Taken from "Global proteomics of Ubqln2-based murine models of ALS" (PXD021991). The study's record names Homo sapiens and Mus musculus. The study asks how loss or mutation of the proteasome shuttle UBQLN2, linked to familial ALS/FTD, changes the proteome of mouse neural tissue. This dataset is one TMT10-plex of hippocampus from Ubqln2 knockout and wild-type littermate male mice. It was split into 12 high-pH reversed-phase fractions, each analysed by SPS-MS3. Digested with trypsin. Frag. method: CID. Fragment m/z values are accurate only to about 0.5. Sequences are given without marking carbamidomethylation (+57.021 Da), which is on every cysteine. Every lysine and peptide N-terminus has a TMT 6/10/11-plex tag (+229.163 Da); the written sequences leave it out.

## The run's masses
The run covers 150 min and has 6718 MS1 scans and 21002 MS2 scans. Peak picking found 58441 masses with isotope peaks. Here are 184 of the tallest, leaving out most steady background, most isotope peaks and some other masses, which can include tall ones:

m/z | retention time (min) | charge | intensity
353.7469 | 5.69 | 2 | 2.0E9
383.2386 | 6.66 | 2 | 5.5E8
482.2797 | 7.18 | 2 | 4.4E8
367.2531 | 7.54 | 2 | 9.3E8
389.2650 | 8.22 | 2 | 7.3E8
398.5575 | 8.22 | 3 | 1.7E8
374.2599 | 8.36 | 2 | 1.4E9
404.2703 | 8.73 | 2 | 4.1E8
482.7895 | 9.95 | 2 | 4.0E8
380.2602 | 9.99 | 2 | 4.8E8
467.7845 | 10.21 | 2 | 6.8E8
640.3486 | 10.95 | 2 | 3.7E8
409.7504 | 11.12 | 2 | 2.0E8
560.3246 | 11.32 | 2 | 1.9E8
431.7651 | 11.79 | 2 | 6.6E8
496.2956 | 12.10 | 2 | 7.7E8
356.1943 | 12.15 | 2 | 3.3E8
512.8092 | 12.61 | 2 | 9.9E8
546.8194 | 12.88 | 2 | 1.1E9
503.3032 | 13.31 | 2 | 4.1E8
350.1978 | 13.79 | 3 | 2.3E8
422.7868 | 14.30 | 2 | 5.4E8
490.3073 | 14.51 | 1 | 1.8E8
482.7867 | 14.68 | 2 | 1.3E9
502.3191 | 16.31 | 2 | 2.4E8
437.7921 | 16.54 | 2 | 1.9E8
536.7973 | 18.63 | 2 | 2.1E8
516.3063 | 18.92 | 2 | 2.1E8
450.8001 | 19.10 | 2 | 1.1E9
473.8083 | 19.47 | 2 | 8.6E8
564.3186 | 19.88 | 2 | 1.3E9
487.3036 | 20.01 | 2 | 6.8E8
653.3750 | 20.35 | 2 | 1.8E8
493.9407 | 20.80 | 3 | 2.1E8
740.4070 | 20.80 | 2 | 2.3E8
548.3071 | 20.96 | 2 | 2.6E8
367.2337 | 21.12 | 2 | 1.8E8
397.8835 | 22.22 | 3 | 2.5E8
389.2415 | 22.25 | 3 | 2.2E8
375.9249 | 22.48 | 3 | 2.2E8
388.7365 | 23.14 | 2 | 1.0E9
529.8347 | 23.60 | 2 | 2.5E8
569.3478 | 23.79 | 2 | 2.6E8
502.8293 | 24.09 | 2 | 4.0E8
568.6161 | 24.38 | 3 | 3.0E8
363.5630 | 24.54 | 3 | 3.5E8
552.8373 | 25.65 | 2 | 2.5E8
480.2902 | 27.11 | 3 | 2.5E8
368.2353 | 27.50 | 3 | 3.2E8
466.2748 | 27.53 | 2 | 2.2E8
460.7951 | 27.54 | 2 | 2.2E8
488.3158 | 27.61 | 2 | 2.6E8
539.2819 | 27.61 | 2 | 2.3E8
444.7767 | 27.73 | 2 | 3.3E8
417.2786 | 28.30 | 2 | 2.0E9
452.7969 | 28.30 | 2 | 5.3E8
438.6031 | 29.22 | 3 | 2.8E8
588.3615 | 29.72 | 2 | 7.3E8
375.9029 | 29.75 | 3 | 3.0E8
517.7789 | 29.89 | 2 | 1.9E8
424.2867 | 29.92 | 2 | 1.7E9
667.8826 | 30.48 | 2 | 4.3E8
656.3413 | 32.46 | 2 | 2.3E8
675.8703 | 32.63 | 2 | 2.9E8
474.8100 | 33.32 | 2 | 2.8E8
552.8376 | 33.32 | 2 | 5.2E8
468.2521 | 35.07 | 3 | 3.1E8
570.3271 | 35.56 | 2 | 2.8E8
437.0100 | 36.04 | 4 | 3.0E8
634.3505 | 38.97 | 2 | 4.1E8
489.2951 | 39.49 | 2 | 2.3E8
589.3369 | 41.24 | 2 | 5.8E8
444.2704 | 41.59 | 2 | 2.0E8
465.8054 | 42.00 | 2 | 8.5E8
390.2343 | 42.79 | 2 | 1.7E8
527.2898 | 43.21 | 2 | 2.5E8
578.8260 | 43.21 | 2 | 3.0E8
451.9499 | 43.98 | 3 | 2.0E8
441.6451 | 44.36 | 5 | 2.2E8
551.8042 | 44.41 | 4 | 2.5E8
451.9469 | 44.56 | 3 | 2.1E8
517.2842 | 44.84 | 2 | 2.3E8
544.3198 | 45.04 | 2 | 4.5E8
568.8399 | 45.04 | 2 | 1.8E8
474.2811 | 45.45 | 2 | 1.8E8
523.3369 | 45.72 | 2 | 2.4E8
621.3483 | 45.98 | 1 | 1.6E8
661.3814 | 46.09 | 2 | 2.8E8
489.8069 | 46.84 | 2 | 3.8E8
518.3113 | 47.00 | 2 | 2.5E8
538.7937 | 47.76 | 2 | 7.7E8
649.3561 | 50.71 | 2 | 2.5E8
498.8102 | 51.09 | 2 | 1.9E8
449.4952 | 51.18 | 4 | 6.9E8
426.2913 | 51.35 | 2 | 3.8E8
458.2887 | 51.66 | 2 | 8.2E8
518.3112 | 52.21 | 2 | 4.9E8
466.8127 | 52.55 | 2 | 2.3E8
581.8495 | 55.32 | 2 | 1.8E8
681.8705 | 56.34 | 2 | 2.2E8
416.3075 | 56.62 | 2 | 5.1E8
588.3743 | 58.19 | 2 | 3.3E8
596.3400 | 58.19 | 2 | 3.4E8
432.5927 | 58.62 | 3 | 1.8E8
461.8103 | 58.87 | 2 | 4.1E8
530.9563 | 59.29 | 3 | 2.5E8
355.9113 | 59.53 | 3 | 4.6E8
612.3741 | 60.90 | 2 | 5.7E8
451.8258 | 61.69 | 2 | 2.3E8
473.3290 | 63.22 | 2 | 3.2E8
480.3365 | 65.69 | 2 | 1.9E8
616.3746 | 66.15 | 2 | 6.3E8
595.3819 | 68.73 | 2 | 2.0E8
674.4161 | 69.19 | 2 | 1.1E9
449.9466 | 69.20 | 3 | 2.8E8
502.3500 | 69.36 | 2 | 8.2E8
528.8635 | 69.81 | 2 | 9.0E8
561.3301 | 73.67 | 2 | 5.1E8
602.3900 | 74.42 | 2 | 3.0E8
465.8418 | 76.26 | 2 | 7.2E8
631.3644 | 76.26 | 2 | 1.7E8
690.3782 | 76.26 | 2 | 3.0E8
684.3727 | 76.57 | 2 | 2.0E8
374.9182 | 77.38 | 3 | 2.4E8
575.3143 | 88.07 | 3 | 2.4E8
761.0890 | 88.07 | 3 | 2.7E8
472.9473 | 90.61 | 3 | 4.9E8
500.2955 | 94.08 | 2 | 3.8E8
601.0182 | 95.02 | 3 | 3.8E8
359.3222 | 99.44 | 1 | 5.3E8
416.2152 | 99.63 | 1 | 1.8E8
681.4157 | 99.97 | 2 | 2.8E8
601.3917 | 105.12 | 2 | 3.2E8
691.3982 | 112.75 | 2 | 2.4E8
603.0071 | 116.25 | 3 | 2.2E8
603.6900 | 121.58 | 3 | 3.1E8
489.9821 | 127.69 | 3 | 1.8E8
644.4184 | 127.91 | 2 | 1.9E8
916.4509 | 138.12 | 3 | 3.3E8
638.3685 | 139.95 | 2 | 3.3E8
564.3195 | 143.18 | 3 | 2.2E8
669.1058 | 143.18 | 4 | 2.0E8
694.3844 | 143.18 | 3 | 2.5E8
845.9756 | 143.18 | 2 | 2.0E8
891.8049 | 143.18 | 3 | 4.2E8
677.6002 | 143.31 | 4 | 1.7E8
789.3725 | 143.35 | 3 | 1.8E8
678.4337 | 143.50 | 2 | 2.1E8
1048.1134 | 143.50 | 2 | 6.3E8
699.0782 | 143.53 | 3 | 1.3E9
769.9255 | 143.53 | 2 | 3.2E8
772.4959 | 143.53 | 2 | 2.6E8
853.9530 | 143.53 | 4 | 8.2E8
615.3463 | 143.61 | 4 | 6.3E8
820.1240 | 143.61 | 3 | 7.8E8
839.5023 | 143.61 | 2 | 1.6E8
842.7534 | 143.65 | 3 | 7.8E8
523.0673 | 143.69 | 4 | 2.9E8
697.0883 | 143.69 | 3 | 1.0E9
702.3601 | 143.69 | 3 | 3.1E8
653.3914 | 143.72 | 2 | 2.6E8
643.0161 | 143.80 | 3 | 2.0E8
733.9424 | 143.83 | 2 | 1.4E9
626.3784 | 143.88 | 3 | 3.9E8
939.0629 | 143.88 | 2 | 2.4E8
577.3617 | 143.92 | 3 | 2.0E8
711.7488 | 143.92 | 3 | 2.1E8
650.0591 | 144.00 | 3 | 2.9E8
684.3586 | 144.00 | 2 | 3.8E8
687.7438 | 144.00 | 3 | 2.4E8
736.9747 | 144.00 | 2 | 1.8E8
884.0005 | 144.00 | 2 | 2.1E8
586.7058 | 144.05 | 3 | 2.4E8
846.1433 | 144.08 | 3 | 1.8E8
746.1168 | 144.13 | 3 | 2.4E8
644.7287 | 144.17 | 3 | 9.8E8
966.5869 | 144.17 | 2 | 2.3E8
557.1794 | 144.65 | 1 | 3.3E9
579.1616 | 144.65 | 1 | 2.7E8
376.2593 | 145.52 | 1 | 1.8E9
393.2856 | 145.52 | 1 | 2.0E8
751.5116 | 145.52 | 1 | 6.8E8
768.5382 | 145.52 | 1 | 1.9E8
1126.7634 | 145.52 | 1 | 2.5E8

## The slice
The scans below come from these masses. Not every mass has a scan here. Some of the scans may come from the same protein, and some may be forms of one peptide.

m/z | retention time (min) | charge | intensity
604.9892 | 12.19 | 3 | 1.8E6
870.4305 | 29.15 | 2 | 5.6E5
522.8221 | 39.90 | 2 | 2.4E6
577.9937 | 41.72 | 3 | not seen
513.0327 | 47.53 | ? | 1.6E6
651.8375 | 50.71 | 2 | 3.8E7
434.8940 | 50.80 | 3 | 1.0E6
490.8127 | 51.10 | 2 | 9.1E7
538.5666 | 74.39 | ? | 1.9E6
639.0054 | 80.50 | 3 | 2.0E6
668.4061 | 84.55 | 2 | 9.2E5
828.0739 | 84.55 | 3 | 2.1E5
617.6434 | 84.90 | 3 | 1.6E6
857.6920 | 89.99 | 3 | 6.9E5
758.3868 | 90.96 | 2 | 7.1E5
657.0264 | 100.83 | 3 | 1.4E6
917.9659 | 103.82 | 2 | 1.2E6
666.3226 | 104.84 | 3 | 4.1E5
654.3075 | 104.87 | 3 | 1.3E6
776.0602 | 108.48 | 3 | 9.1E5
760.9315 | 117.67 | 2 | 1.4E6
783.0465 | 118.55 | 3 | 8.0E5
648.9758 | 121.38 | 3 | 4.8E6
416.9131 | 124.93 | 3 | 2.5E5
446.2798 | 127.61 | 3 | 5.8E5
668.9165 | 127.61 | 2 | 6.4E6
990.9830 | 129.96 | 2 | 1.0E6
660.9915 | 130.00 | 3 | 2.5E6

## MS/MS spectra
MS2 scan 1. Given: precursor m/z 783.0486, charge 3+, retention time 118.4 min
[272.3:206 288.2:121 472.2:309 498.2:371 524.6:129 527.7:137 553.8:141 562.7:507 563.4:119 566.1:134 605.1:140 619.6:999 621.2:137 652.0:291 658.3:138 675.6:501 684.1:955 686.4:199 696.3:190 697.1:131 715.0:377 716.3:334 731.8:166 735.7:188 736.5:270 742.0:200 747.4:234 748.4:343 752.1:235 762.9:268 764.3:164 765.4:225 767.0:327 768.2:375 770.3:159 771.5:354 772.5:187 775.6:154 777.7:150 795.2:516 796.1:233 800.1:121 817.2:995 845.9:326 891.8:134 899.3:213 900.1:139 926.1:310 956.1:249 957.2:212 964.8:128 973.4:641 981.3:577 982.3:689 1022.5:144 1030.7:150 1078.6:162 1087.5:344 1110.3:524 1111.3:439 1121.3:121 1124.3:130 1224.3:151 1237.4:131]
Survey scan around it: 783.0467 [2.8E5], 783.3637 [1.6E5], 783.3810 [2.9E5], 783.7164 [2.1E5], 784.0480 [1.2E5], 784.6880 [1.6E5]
Identified fragments:
mz,ion
288.2,y2+ +LR
566.1,y4+ +YD
795.2,y6+ +DN
981.3,y7+ +W
1110.3,y8+ +E
696.3,y11++ +PAL
775.6,y13++ +TG
472.2,b2+ +QN
899.3,b6+
956.1,b7+ +G
1124.3,b9+ +PA
562.7,b9++
1237.4,b10+ +L
619.6,b10++
891.8,b14++
973.4,b15++ +Y
1030.7,b16++ +D
553.8,b9-H2O++
684.1,b4+ or b11++
796.1,y6+ iso1
900.1,b6+ iso1
1111.3,y8+ iso1
Best match: QNPDNTGPALEWDNYDLR, probability 0.90
Protein: E3 SUMO-protein ligase RanBP2 (Ranbp2, Q9ERU9)

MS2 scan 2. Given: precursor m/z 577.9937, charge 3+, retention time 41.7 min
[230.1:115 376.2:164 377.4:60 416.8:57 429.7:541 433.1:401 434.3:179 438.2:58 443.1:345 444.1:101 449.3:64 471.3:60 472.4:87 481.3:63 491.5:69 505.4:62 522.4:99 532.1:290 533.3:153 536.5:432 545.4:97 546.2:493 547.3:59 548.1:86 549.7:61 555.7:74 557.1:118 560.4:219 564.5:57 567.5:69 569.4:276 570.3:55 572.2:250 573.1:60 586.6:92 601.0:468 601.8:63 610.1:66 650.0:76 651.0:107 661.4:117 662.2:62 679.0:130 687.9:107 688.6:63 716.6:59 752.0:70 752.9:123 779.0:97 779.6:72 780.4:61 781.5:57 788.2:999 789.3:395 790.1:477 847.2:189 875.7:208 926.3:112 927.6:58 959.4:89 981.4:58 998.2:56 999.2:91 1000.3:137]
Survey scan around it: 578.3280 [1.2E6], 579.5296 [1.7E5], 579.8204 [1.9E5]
Identified fragments:
mz,ion
376.2,y1+ +K
433.1,y2+ +G
532.1,y3+ +V
661.4,y4+ +E
790.1,y5+ +E
847.2,y6+ +G
687.9,y10++
471.3,b2+ +QL
536.5,b7++
601.0,b8++ +E
610.1,b3-NH3+
443.1,a2+ or b5++
679.0,b10++ or y10-H2O++
377.4,y1+ iso1
662.2,y4+ iso1
Best match: QLREEGEEVGK, probability 0.99
Protein: Coiled-coil domain-containing protein 12 (Ccdc12, Q8R344)

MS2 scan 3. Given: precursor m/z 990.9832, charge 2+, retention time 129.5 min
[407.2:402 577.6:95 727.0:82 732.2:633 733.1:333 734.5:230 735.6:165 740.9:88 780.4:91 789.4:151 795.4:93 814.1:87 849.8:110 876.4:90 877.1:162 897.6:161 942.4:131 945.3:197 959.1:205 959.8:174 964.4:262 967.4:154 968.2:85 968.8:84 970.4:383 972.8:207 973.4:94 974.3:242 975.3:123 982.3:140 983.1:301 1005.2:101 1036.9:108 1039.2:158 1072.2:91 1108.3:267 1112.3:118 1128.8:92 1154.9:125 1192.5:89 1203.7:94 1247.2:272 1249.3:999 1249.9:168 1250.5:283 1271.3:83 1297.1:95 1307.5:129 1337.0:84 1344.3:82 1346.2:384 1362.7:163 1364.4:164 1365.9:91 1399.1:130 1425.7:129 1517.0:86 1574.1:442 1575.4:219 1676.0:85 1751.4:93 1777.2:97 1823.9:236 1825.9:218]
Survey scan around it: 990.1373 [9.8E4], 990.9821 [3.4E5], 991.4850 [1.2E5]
Identified fragments:
mz,ion
407.2,y3+ +TMR
1192.5,y10+
1249.3,y11+ +G
1364.4,y12+ +D
732.2,b4+
789.4,b5+ +G
876.4,b6+ +S
1005.2,b7+ +E
1346.2,b10+ +LEV
733.1,b4+ iso1
Best match: CNLDGSELEVIDTMR, probability 0.99
Protein: Prolow-density lipoprotein receptor-related protein 1 (Lrp1, Q91ZX7)

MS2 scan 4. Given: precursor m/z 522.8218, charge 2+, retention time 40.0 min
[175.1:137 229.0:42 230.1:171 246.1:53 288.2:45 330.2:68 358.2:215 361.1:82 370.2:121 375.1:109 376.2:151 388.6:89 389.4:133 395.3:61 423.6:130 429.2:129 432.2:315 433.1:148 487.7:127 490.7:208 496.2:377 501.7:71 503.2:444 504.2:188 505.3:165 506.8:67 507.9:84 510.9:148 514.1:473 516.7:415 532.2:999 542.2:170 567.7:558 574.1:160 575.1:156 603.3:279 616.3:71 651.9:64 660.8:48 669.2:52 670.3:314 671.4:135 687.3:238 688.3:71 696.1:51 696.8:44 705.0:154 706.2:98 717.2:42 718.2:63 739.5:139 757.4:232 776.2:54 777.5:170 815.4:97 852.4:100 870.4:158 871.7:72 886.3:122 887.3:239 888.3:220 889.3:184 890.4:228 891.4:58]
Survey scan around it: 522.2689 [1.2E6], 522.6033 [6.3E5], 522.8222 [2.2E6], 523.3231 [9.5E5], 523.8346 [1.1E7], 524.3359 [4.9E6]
Identified fragments:
mz,ion
175.1,y1+ +R
288.2,y2+ +L
375.1,y3+ +S
503.2,y4+ +Q
616.3,y5+ +L
687.3,y6+ +A
358.2,b1+ +Q
429.2,b2+ +A
542.2,b3+ +L
670.3,b4+ +Q
757.4,b5+ +S
870.4,b6+ +L
852.4,b6-H2O+
330.2,a1+
504.2,y4+ iso1
671.4,b4+ iso1
688.3,y6+ iso1
Best match: QALQSLR, probability 0.98
Protein: Histone deacetylase 5 (Hdac5, Q9Z2V6) (or a close relative)

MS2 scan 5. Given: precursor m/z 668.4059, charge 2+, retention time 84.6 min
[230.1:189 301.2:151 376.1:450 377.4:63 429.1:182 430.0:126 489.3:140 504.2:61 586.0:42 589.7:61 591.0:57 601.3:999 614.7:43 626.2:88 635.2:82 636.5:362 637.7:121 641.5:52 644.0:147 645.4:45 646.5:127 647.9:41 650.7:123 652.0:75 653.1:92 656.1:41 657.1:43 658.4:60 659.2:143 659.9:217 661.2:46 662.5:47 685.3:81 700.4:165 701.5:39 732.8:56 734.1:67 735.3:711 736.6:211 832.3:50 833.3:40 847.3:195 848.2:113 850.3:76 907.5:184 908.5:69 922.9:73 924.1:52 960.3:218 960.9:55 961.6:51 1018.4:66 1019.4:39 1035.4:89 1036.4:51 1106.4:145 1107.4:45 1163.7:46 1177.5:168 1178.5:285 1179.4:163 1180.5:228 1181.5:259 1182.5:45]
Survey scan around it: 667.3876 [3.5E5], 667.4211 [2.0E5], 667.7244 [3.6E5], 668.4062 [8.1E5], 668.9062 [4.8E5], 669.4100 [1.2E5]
Identified fragments:
mz,ion
376.1,y1+ +K
489.3,y2+ +I
636.5,y3+ +F
735.3,y4+ +V
850.3,y5+ +D
907.5,y6+ +G
1035.4,y7+ +Q
301.2,b1+ +A
429.1,b2+ +Q
601.3,b4+ +GD
700.4,b5+ +V
847.3,b6+ +F
960.3,b7+ +I
659.2,precursor-H2O++
701.5,b5+ iso1
848.2,b6+ iso1
908.5,y6+ iso1
1036.4,y7+ iso1
Best match: AQGDVFIK, probability 0.99
Protein: C-reactive protein (Crp, P14847)

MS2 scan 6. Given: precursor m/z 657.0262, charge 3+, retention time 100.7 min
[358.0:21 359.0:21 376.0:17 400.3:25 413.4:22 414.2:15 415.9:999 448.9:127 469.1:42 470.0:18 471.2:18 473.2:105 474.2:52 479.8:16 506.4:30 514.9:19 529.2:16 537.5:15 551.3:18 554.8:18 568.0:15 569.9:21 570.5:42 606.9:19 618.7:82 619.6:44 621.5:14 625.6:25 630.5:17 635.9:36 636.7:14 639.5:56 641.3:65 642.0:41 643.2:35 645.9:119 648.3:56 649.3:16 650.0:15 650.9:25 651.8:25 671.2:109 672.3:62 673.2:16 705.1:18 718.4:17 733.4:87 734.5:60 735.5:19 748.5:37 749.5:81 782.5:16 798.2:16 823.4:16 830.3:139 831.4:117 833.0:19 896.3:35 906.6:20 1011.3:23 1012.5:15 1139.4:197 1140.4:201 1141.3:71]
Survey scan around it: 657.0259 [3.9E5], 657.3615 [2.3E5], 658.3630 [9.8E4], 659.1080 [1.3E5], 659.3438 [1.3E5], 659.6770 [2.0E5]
Identified fragments:
mz,ion
473.2,y2+ +PK
733.4,y4+ +PY
830.3,y5+ +P
415.9,y5++
671.2,b4+
896.3,b7+ +PGA
448.9,b7++
1011.3,b8+ +D
1139.4,b9+ +Q
618.7,b10++ +P
650.9,precursor-H2O+++
672.3,b4+ iso1
Best match: ALPCPGADQPPYPK, probability 0.99
Protein: Adhesion G protein-coupled receptor A1 (Adgra1, Q8C4G9)

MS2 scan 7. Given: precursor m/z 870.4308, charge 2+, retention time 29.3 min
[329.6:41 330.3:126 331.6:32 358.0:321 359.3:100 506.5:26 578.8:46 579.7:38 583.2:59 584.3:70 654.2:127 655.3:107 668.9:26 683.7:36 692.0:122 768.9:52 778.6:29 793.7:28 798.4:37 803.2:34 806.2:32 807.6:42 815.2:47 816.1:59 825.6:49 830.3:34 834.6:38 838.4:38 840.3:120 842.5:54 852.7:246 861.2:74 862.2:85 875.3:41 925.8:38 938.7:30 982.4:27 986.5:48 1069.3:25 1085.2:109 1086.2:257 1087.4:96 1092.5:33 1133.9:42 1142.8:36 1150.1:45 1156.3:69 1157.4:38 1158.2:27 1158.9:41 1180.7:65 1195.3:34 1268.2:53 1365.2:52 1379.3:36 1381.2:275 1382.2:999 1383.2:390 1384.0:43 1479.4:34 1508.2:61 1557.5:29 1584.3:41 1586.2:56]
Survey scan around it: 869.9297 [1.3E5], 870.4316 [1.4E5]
Identified fragments: none made
Best match: unidentified

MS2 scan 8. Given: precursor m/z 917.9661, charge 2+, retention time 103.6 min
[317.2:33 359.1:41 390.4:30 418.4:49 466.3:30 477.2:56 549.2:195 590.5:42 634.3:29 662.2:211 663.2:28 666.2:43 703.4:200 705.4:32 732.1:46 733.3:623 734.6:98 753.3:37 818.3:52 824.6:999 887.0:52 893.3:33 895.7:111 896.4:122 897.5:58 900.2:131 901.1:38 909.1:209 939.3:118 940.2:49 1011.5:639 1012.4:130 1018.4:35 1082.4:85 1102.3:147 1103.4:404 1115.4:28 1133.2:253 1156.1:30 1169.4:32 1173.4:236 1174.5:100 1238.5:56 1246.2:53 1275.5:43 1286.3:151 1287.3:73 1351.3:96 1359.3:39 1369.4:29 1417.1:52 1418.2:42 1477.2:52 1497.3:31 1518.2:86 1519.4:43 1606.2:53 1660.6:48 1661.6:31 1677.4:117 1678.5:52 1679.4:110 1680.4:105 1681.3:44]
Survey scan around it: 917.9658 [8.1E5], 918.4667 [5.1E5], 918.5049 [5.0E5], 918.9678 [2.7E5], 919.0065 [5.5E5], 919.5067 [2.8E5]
Identified fragments:
mz,ion
466.3,y3+ +QYR
666.2,y5+ +SI
753.3,y6+ +S
939.3,y8+ +DA
1102.3,y9+ +Y
1173.4,y10+ +A
317.2,b1+ +S
549.2,b3+ +TM
662.2,b4+ +L
733.3,b5+ +A
896.4,b6+ +Y
1011.5,b7+ +D
1082.4,b8+ +A
1169.4,b9+ +S
1369.4,b11+ +SI
1660.6,b13+ +QY
1238.5,b10-H2O+
634.3,a4+
705.4,a5+
909.1,precursor-H2O++
663.2,b4+ iso1
897.5,b6+ iso1
940.2,y8+ iso1
1012.4,b7+ iso1
1174.5,y10+ iso1
1661.6,b13+ iso1
Best match: STMLAYDASSIQYR, probability 0.99
Protein: Gamma-aminobutyric acid receptor subunit beta-2 (Gabrb2, P63137)

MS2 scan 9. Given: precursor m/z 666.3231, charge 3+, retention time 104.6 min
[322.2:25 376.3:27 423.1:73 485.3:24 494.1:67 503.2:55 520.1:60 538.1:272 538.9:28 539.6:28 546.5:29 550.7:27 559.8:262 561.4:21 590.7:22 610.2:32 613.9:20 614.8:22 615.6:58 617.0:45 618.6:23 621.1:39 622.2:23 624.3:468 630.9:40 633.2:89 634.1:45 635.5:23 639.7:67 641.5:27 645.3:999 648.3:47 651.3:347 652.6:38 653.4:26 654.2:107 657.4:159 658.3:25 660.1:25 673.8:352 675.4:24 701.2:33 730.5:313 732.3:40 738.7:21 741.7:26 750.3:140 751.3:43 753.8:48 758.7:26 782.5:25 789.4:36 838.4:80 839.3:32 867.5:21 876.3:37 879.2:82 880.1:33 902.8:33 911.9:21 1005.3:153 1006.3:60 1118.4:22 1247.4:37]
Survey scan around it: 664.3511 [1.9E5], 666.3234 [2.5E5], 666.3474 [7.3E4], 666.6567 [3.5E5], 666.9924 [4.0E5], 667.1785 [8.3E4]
Against scan 3, the neutral mass is about 16.00 Da heavier. Shared peaks include that scan's b6+ and b7+. Shifted by that mass: that scan's y3+ to 423.1.
Identified fragments:
mz,ion
423.1,y3+ +TM[+15.9949]R
538.1,y4+ +D
651.3,y5+ +I
750.3,y6+ +V
879.2,y7+ +E
876.3,b6+
1005.3,b7+ +E
503.2,b7++
1118.4,b8+ +L
559.8,b8++
624.3,b9++ +E
673.8,b10++ +V
730.5,b11++ +I
838.4,b13++ +DT
911.9,b14++ +M[+15.9949]
520.1,y4-H2O+
633.2,y11++ or y5-H2O+
538.9,y4+ iso1
751.3,y6+ iso1
880.1,y7+ iso1
1006.3,b7+ iso1
Best match: CNLDGSELEVIDTM[+15.9949]R, probability 0.99
Protein: Prolow-density lipoprotein receptor-related protein 1 (Lrp1, Q91ZX7)

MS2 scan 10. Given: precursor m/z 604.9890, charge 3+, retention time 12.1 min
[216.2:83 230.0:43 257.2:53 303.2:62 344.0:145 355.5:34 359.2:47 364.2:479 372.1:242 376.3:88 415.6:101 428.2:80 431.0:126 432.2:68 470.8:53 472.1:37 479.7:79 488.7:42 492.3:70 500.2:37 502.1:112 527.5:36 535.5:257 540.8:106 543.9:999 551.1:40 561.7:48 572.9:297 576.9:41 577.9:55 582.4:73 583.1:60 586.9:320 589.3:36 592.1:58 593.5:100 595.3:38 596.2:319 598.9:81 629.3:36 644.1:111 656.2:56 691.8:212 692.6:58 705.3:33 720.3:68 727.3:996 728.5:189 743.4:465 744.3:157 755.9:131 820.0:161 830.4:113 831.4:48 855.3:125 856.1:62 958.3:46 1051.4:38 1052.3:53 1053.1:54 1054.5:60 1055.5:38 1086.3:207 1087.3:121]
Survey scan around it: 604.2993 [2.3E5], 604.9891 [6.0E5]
Identified fragments:
mz,ion
431.0,y3+ +QQR
216.2,y3++
502.1,y4+ +A
727.3,y6+ +PQ
364.2,y6++
855.3,y7+ +Q
428.2,y7++
492.3,y8++ +Q
535.5,y9++ +S
372.1,b2+ +AA
500.2,b3+ +Q
586.9,b4+ +S
644.1,b5+ +G
743.4,b6+ +V
830.4,b7+ +S
415.6,b7++
958.3,b8+ +Q
479.7,b8++
1086.3,b9+ +Q
543.9,b9++
592.1,b10++ +P
656.2,b11++ +Q
691.8,b12++ +A
755.9,b13++ +Q
820.0,b14++ +Q
344.0,a2+
472.1,a3+
598.9,precursor-H2O+++
728.5,y6+ iso1
744.3,b6+ iso1
831.4,b7+ iso1
856.1,y7+ iso1
1087.3,b9+ iso1
Best match: AAQSGVSQQPQAQQR, probability 0.99
Protein: Sorbin and SH3 domain containing 1 (Sorbs1, A0A5F8MPJ2)

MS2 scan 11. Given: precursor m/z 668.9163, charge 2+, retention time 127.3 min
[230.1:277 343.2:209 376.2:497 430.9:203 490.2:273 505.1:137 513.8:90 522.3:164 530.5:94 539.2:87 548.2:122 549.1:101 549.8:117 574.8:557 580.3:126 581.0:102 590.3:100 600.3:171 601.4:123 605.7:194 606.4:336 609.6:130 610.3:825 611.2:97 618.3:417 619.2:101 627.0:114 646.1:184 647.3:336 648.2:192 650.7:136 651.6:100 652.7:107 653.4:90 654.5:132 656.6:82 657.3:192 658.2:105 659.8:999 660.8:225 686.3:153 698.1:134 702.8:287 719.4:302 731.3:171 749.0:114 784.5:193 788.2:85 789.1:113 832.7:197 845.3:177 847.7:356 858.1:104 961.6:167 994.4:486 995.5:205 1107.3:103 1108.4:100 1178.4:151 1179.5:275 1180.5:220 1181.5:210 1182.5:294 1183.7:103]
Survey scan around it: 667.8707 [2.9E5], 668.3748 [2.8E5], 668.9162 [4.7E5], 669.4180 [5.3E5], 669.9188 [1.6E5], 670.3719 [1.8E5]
Identified fragments:
mz,ion
376.2,y1+ +K
505.1,y2+ +E
606.4,y3+ +T
719.4,y4+ +L
847.7,y5+ +Q
994.4,y6+ +F
343.2,b1+ +L
490.2,b2+ +F
618.3,b3+ +Q
731.3,b4+ +L
961.6,b6+ +TE
600.3,b3-H2O+
590.3,a3+
659.8,precursor-H2O++
619.2,b3+ iso1
995.5,y6+ iso1
Best match: LFQLTEK, probability 0.99
Protein: E3 ubiquitin-protein ligase UBR4 (Ubr4, A2AN08) (or a close relative)

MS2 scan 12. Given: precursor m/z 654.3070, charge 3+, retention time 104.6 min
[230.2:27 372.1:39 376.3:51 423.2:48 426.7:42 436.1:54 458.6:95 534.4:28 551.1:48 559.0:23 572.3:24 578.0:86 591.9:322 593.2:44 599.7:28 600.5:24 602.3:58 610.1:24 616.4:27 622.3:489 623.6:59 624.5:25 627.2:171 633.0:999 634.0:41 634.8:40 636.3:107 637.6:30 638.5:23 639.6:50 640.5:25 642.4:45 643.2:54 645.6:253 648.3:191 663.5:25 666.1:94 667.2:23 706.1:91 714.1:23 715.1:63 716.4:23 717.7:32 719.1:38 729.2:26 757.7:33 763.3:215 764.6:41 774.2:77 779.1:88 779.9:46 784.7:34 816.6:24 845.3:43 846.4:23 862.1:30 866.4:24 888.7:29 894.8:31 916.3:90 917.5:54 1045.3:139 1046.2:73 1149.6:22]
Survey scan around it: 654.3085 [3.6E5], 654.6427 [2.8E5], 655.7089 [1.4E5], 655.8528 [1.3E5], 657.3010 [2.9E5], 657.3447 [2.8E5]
Identified fragments:
mz,ion
436.1,y3+ +M[+15.9949]NR
551.1,y4+ +D
666.1,y5+ +D
779.1,y6+ +L
458.6,y7++ +H
1045.3,y8+ +E
627.2,b3+ +SFY
774.2,b4+ +F
845.3,b5+ +A
591.9,b8++ +AEH
706.1,b10++ +LD
763.3,b11++ +D
916.3,b6+ or y7+
667.2,y5+ iso1
779.9,y6+ iso1
846.4,b5+ iso1
1046.2,y8+ iso1
Best match: SFYFAAEHLDDM[+15.9949]NR, probability 0.99
Protein: Connector enhancer of kinase suppressor of ras 2 (Cnksr2, Q80YA9)

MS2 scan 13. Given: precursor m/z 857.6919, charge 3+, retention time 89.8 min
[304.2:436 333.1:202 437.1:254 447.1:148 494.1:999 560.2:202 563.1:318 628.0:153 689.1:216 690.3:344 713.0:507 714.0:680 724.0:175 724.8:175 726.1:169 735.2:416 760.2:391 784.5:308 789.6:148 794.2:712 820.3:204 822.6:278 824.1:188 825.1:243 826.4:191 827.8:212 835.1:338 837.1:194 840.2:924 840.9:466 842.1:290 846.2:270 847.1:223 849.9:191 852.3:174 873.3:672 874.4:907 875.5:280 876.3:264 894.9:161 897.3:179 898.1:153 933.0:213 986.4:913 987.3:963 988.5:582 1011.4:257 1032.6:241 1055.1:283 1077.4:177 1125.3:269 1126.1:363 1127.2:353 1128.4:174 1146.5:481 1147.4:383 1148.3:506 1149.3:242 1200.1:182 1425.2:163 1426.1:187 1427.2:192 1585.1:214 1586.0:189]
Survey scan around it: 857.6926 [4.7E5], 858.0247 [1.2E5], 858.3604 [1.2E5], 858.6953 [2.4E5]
Identified fragments:
mz,ion
304.2,y2+ +ER
563.1,y5+ +GSD
735.2,y7+ +GD
1125.3,y10+ +DDC
1425.2,y13+ +N[+0.9840]GQ
713.0,y13++
849.9,y15++ +LC
560.2,b3+ +CVA
689.1,b4+ +E
760.2,b5+ +A
873.3,b6+ +L
986.4,b7+ +L
1146.5,b8+ +C
724.0,b11++ +N[+0.9840]GQ
1077.4,b18++
897.3,y16-H2O++
1147.4,b8+ iso1
Best match: CVAEALLCN[+0.9840]GQDDCGDGSDER, probability 0.85; else CVAEALLCNGQ[+0.9840]DDCGDGSDER, probability 0.10
These differ only in where the modification sits.
Protein: Prolow-density lipoprotein receptor-related protein 1 (Lrp1, Q91ZX7)

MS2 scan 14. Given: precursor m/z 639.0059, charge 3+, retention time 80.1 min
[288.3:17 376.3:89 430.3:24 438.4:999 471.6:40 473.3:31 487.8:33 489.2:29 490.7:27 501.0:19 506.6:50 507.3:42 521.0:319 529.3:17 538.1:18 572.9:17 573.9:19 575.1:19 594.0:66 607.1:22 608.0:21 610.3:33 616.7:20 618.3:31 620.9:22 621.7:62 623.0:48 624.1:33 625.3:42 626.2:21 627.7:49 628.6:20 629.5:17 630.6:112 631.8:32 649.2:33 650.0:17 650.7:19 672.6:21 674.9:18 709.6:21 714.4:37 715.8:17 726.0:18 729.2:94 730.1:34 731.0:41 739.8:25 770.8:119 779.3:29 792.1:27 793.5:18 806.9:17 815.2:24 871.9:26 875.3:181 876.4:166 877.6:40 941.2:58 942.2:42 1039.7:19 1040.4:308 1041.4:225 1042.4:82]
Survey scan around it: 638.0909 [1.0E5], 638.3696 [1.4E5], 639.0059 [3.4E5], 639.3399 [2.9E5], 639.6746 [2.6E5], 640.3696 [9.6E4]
Identified fragments:
mz,ion
376.3,y1+ +K
489.2,y2+ +L
649.2,y3+ +C
875.3,y5+ +PE
438.4,y5++
779.3,y12++
729.2,b6+
941.2,b8+ +PD
1040.4,b9+ +V
521.0,b9++
730.1,b6+ iso1
942.2,b8+ iso1
1041.4,b9+ iso1
Best match: AGAQGDPDVPECLK, probability 0.98
Protein: E3 ubiquitin-protein ligase UBR4 (Ubr4, A2AN08)

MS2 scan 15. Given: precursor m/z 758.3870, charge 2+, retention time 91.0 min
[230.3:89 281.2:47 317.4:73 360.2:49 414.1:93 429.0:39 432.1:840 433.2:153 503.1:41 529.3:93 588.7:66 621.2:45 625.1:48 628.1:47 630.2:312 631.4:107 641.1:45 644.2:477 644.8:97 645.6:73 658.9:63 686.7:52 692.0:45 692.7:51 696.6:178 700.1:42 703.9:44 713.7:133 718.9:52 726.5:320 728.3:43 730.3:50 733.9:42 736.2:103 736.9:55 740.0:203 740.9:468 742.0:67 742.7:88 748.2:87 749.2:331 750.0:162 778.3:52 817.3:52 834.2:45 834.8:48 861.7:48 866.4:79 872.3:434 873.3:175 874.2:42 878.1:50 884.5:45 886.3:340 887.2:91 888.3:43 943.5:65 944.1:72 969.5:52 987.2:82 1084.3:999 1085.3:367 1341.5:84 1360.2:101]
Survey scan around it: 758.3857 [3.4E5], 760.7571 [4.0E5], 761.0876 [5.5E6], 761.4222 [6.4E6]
Identified fragments:
mz,ion
630.2,y5+
872.3,y7+ +LE
1084.3,y9+ +PD
644.2,b4+
886.3,b6+ +LE
1341.5,b10+
414.1,b2-H2O+ or y3-H2O+
432.1,y3+ or b2+
529.3,y4+ or b3+
987.2,y8+ or b7+
749.2,precursor-H2O++
631.4,y5+ iso1
873.3,y7+ iso1
887.2,b6+ iso1
1085.3,y9+ iso1
Best match: SDPDLETPWAR, probability 0.99
Protein: GATOR2 complex protein WDR59 (Wdr59, Q8C0M0)

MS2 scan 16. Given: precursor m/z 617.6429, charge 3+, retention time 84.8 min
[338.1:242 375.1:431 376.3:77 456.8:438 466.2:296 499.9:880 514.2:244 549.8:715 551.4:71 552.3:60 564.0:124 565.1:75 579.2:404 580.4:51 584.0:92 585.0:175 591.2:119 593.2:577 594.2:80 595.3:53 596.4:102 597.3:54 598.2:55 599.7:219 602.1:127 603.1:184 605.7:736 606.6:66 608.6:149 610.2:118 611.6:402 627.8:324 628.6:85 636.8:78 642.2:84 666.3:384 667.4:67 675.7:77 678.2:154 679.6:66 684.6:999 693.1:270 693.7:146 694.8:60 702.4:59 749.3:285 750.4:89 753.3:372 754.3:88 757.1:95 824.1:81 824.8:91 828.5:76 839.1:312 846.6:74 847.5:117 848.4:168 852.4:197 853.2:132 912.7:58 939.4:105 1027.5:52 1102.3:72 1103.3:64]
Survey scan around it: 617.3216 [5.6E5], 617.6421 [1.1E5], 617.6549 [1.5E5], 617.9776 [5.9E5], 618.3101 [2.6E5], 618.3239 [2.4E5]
Against scan 8, the neutral mass is about 15.99 Da heavier. Shared peaks include that scan's y3+, y5+, y6+ and y8+. Shifted by that mass: scan 8's b4+ to 678.2, b5+ to 749.3, b7+ to 1027.5.
Identified fragments:
mz,ion
338.1,y2+ +YR
466.2,y3+ +Q
579.2,y4+ +I
666.3,y5+ +S
753.3,y6+ +S
939.4,y8+ +DA
678.2,b4+
749.3,b5+ +A
1027.5,b7+ +YD
514.2,b7++
549.8,b8++ +A
593.2,b9++ +S
636.8,b10++ +S
693.7,b11++ +I
839.1,b13++ +QY
627.8,b10-H2O++
684.6,b11-H2O++
611.6,precursor-H2O+++
580.4,y4+ iso1
667.4,y5+ iso1
750.4,b5+ iso1
754.3,y6+ iso1
Best match: STM[+15.9949]LAYDASSIQYR, probability 0.99
Protein: Gamma-aminobutyric acid receptor subunit beta-2 (Gabrb2, P63137)

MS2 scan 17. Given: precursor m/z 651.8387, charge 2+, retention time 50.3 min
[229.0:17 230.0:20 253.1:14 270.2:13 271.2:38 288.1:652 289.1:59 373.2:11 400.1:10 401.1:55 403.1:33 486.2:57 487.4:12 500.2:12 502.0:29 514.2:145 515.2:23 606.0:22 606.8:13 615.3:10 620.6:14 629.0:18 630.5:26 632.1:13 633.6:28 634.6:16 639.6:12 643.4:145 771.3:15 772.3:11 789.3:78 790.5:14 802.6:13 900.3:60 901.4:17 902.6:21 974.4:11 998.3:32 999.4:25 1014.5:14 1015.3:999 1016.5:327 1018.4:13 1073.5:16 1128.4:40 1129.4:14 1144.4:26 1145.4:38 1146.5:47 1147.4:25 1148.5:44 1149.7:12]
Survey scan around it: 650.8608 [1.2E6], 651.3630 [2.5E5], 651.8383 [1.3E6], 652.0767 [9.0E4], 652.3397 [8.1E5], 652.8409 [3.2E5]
Identified fragments:
mz,ion
288.1,y2+ +LR
403.1,y3+ +D
789.3,y6+ +PCE
401.1,b2+ +GN
514.2,b3+ +L
900.3,b6+ +PCE
1015.3,b7+ +D
1128.4,b8+ +L
271.2,y2-NH3+
486.2,a3+
901.4,b6+ iso1
1129.4,b8+ iso1
Best match: GNLPCEDLR, probability 0.99
Protein: Connector enhancer of kinase suppressor of ras 2 (Cnksr2, Q80YA9)

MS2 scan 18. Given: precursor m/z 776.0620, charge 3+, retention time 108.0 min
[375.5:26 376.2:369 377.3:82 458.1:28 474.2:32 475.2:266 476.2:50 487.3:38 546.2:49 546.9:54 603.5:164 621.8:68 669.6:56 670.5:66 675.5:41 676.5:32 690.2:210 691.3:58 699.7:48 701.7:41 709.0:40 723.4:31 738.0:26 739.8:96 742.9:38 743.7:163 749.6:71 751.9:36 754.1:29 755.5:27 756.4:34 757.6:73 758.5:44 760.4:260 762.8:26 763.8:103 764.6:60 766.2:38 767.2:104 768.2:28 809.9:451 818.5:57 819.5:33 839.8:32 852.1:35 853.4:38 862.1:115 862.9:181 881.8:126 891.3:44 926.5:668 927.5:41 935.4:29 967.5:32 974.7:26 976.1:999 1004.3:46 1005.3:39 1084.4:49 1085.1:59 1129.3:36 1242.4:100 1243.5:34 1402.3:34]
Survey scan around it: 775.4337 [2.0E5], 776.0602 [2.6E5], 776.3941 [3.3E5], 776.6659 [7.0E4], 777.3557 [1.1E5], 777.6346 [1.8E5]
Identified fragments:
mz,ion
376.2,y1+ +K
475.2,y2+ +V
546.2,y3+ +A
603.5,y4+ +G
690.2,y5+ +S
1084.4,y8+ +CSF
487.3,b2+ +QE
1129.3,b8+
1242.4,b9+ +I
621.8,b9++
701.7,b10++ +C
862.1,b13++ +SFS
926.5,b15++ +GA
976.1,b16++ +V
809.9,b12-H2O++
881.8,b14-H2O++
377.3,y1+ iso1
476.2,y2+ iso1
691.3,y5+ iso1
1243.5,b9+ iso1
Best match: QEPGTEEEICSFSGAVK, probability 0.99
Protein: E3 ubiquitin-protein ligase TRIM33 (Trim33, Q99PP7)

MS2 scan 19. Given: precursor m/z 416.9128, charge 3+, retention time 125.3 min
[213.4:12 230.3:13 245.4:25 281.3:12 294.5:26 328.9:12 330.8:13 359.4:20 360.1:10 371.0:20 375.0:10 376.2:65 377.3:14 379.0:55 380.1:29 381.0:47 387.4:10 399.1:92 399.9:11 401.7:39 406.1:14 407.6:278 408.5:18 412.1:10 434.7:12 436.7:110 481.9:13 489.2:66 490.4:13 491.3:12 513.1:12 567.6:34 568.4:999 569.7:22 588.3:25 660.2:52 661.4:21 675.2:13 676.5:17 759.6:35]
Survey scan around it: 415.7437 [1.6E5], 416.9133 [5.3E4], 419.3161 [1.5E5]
Identified fragments:
mz,ion
376.2,y1+ +K
377.3,y1+ iso1
Best match: TEEAVNK, probability 0.65
Protein: Protein CBFA2T2 (CBFA2T2, O43439, Homo sapiens), if the peptide is right

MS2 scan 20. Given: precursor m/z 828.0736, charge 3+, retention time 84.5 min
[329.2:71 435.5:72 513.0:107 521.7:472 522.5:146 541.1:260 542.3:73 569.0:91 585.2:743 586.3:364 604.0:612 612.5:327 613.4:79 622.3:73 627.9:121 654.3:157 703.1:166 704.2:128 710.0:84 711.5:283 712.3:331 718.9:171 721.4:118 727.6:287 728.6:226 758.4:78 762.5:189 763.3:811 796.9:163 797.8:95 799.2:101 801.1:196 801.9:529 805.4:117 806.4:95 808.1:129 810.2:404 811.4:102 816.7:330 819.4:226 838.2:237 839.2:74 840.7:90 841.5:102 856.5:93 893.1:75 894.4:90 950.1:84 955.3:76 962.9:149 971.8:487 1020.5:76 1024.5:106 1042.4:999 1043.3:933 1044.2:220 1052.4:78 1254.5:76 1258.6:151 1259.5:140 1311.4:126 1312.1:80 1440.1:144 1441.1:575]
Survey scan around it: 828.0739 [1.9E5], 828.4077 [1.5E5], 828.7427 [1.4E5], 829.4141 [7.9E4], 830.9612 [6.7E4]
Identified fragments:
mz,ion
329.2,y3+ +GPR
541.1,y5+ +PD
801.1,y7+ +PY
1042.4,y10+ +PGS
521.7,y10++
1258.6,y12+ +SE
585.2,b4+
1052.4,b9+
612.5,b11++ +TA
721.4,b13++ +SE
841.5,b16++ +PGS
971.8,b18++ +PY
1020.5,b19++ +P
604.0,b11-H2O++
654.3,a5+
1024.5,a9+ or y10-H2O+
542.3,y5+ iso1
1259.5,y12+ iso1
Best match: ANGLPSGPETASEPGSPYPDGPR, probability 0.90
Protein: Pleckstrin homology domain-containing family A member 6 (Plekha6, Q7TQG1)

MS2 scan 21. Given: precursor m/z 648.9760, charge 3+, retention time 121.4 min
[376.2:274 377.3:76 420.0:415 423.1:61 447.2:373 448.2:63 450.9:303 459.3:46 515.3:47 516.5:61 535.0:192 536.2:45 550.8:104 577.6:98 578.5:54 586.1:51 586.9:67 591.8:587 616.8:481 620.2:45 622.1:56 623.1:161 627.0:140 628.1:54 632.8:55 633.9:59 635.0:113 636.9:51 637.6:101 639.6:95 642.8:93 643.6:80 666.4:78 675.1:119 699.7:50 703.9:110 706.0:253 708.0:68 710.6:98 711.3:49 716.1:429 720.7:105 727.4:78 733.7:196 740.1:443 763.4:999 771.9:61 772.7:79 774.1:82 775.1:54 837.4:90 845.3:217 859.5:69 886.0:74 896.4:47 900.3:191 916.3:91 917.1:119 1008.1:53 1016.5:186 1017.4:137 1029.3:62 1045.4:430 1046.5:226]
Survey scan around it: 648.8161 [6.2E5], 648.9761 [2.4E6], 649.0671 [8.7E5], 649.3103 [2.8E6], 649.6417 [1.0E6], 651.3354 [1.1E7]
Against scan 12, the neutral mass is about 15.99 Da lighter. Shared peaks include that scan's b4+, b5+, b8++, b10++ and b11++. Moved by the same mass, divided by the ion's charge: scan 12's y3+ to 420.0, y4+ to 535.0, y7++ to 450.9, y8+ to 1029.3.
Identified fragments:
mz,ion
420.0,y3+ +MNR
535.0,y4+ +D
900.3,y7+ +HLD
450.9,y7++
1029.3,y8+ +E
515.3,y8++
550.8,y9++ +A
586.1,y10++ +A
774.1,b4+
845.3,b5+ +A
916.3,b6+ +A
1045.4,b7+ +E
591.8,b8++ +H
706.0,b10++ +LD
763.4,b11++ +D
642.8,precursor-H2O+++
536.2,y4+ iso1
1046.5,b7+ iso1
Best match: SFYFAAEHLDDMNR, probability 0.99
Protein: Connector enhancer of kinase suppressor of ras 2 (Cnksr2, Q80YA9)

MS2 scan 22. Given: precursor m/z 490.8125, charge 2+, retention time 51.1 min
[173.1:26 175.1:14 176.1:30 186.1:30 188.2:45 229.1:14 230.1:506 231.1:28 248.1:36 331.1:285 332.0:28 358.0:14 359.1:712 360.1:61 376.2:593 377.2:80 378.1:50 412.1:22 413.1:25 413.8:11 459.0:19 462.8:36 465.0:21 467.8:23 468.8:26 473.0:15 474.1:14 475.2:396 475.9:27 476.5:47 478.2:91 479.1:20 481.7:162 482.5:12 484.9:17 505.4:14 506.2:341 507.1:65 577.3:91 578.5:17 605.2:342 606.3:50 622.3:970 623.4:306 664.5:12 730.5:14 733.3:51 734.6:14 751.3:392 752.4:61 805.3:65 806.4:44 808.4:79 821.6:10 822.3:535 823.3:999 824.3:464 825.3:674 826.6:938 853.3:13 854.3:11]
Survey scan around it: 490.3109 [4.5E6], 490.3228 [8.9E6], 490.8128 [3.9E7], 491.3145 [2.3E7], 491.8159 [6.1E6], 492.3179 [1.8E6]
Identified fragments: none made
Best match: no reliable match

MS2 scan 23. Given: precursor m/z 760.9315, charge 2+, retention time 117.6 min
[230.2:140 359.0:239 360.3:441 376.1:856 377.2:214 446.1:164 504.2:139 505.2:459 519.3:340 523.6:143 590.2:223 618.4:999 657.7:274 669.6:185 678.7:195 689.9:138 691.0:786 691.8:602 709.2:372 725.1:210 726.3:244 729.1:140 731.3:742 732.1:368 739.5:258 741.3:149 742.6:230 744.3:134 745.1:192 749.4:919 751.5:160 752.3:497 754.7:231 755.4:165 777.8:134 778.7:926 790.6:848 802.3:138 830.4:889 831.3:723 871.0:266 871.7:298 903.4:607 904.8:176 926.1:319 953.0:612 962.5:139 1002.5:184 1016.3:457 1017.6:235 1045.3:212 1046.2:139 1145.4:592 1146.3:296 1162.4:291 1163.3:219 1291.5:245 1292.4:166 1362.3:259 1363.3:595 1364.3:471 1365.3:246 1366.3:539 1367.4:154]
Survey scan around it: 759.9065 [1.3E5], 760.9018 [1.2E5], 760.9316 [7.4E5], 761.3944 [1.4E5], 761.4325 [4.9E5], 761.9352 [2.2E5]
Identified fragments:
mz,ion
376.1,y1+ +K
505.2,y2+ +E
691.0,y3+ +W
790.6,y4+ +V
903.4,y5+ +I
1002.5,y6+ +V
1162.4,y7+ +C
359.0,b1+ +E
519.3,b2+ +C
618.4,b3+ +V
731.3,b4+ +I
830.4,b5+ +V
1016.3,b6+ +W
1145.4,b7+ +E
590.2,a3+
377.2,y1+ iso1
1146.3,b7+ iso1
1163.3,y7+ iso1
Best match: ECVIVWEK, probability 0.99
Protein: E3 SUMO-protein ligase RanBP2 (Ranbp2, Q9ERU9)

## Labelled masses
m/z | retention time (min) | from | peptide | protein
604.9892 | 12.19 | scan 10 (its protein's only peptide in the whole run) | AAQSGVSQQPQAQQR | Sorbs1 (rests on one peptide)
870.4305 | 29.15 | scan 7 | not assigned | -
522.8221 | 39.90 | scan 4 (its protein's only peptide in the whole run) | QALQSLR | Hdac5 (or a close relative) (rests on one peptide)
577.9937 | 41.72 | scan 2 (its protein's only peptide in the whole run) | QLREEGEEVGK | Ccdc12 (rests on one peptide)
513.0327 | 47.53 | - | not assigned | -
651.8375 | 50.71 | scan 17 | GNLPCEDLR | Cnksr2
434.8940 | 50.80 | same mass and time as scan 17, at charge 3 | GNLPCEDLR | Cnksr2
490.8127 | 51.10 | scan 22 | not assigned | -
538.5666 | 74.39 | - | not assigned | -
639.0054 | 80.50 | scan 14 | AGAQGDPDVPECLK | Ubr4
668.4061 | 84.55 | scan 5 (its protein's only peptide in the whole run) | AQGDVFIK | Crp (rests on one peptide)
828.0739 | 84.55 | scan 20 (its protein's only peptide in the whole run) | ANGLPSGPETASEPGSPYPDGPR | Plekha6 (rests on one peptide)
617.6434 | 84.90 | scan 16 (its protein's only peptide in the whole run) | STM[+15.9949]LAYDASSIQYR | Gabrb2 (rests on one peptide)
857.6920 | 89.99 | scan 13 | CVAEALLCN[+0.9840]GQDDCGDGSDER (site uncertain) | Lrp1
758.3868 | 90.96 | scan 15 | SDPDLETPWAR | Wdr59
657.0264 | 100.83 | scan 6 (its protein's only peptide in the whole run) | ALPCPGADQPPYPK | Adgra1 (rests on one peptide)
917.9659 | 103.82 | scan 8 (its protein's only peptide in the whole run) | STMLAYDASSIQYR | Gabrb2 (rests on one peptide)
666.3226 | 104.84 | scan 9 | CNLDGSELEVIDTM[+15.9949]R | Lrp1
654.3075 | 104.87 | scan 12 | SFYFAAEHLDDM[+15.9949]NR | Cnksr2
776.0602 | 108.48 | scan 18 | QEPGTEEEICSFSGAVK | Trim33
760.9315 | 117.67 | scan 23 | ECVIVWEK | Ranbp2
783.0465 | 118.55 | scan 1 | QNPDNTGPALEWDNYDLR | Ranbp2
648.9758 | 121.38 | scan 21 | SFYFAAEHLDDMNR | Cnksr2
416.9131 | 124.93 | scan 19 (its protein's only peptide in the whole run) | TEEAVNK (uncertain) | CBFA2T2, if the peptide is right (rests on one peptide)
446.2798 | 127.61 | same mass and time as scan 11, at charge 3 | LFQLTEK | Ubr4 (or a close relative)
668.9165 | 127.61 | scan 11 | LFQLTEK | Ubr4 (or a close relative)
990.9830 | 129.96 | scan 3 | CNLDGSELEVIDTMR | Lrp1
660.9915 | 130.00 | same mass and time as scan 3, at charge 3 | CNLDGSELEVIDTMR | Lrp1

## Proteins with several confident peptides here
- Scans 1 and 23: 2 peptides of E3 SUMO-protein ligase RanBP2 (Ranbp2, Q9ERU9). These scans cover residues 2050-2067 and 2544-2551 of its 3053 residues.
- Scans 3, 9 and 13: 2 peptides of Prolow-density lipoprotein receptor-related protein 1 (Lrp1, Q91ZX7). These scans cover residues 1770-1784 and 2918-2938 of its 4545 residues.
- Scans 11 and 14: 2 peptides of E3 ubiquitin-protein ligase UBR4 (Ubr4, A2AN08). These scans cover residues 768-781 and 1433-1439 of its 5180 residues. 1 of the peptides could also come from a close relative.
- Scans 12, 17 and 21: 2 peptides of Connector enhancer of kinase suppressor of ras 2 (Cnksr2, Q80YA9). These scans cover residues 368-376 and 646-659 of its 1032 residues.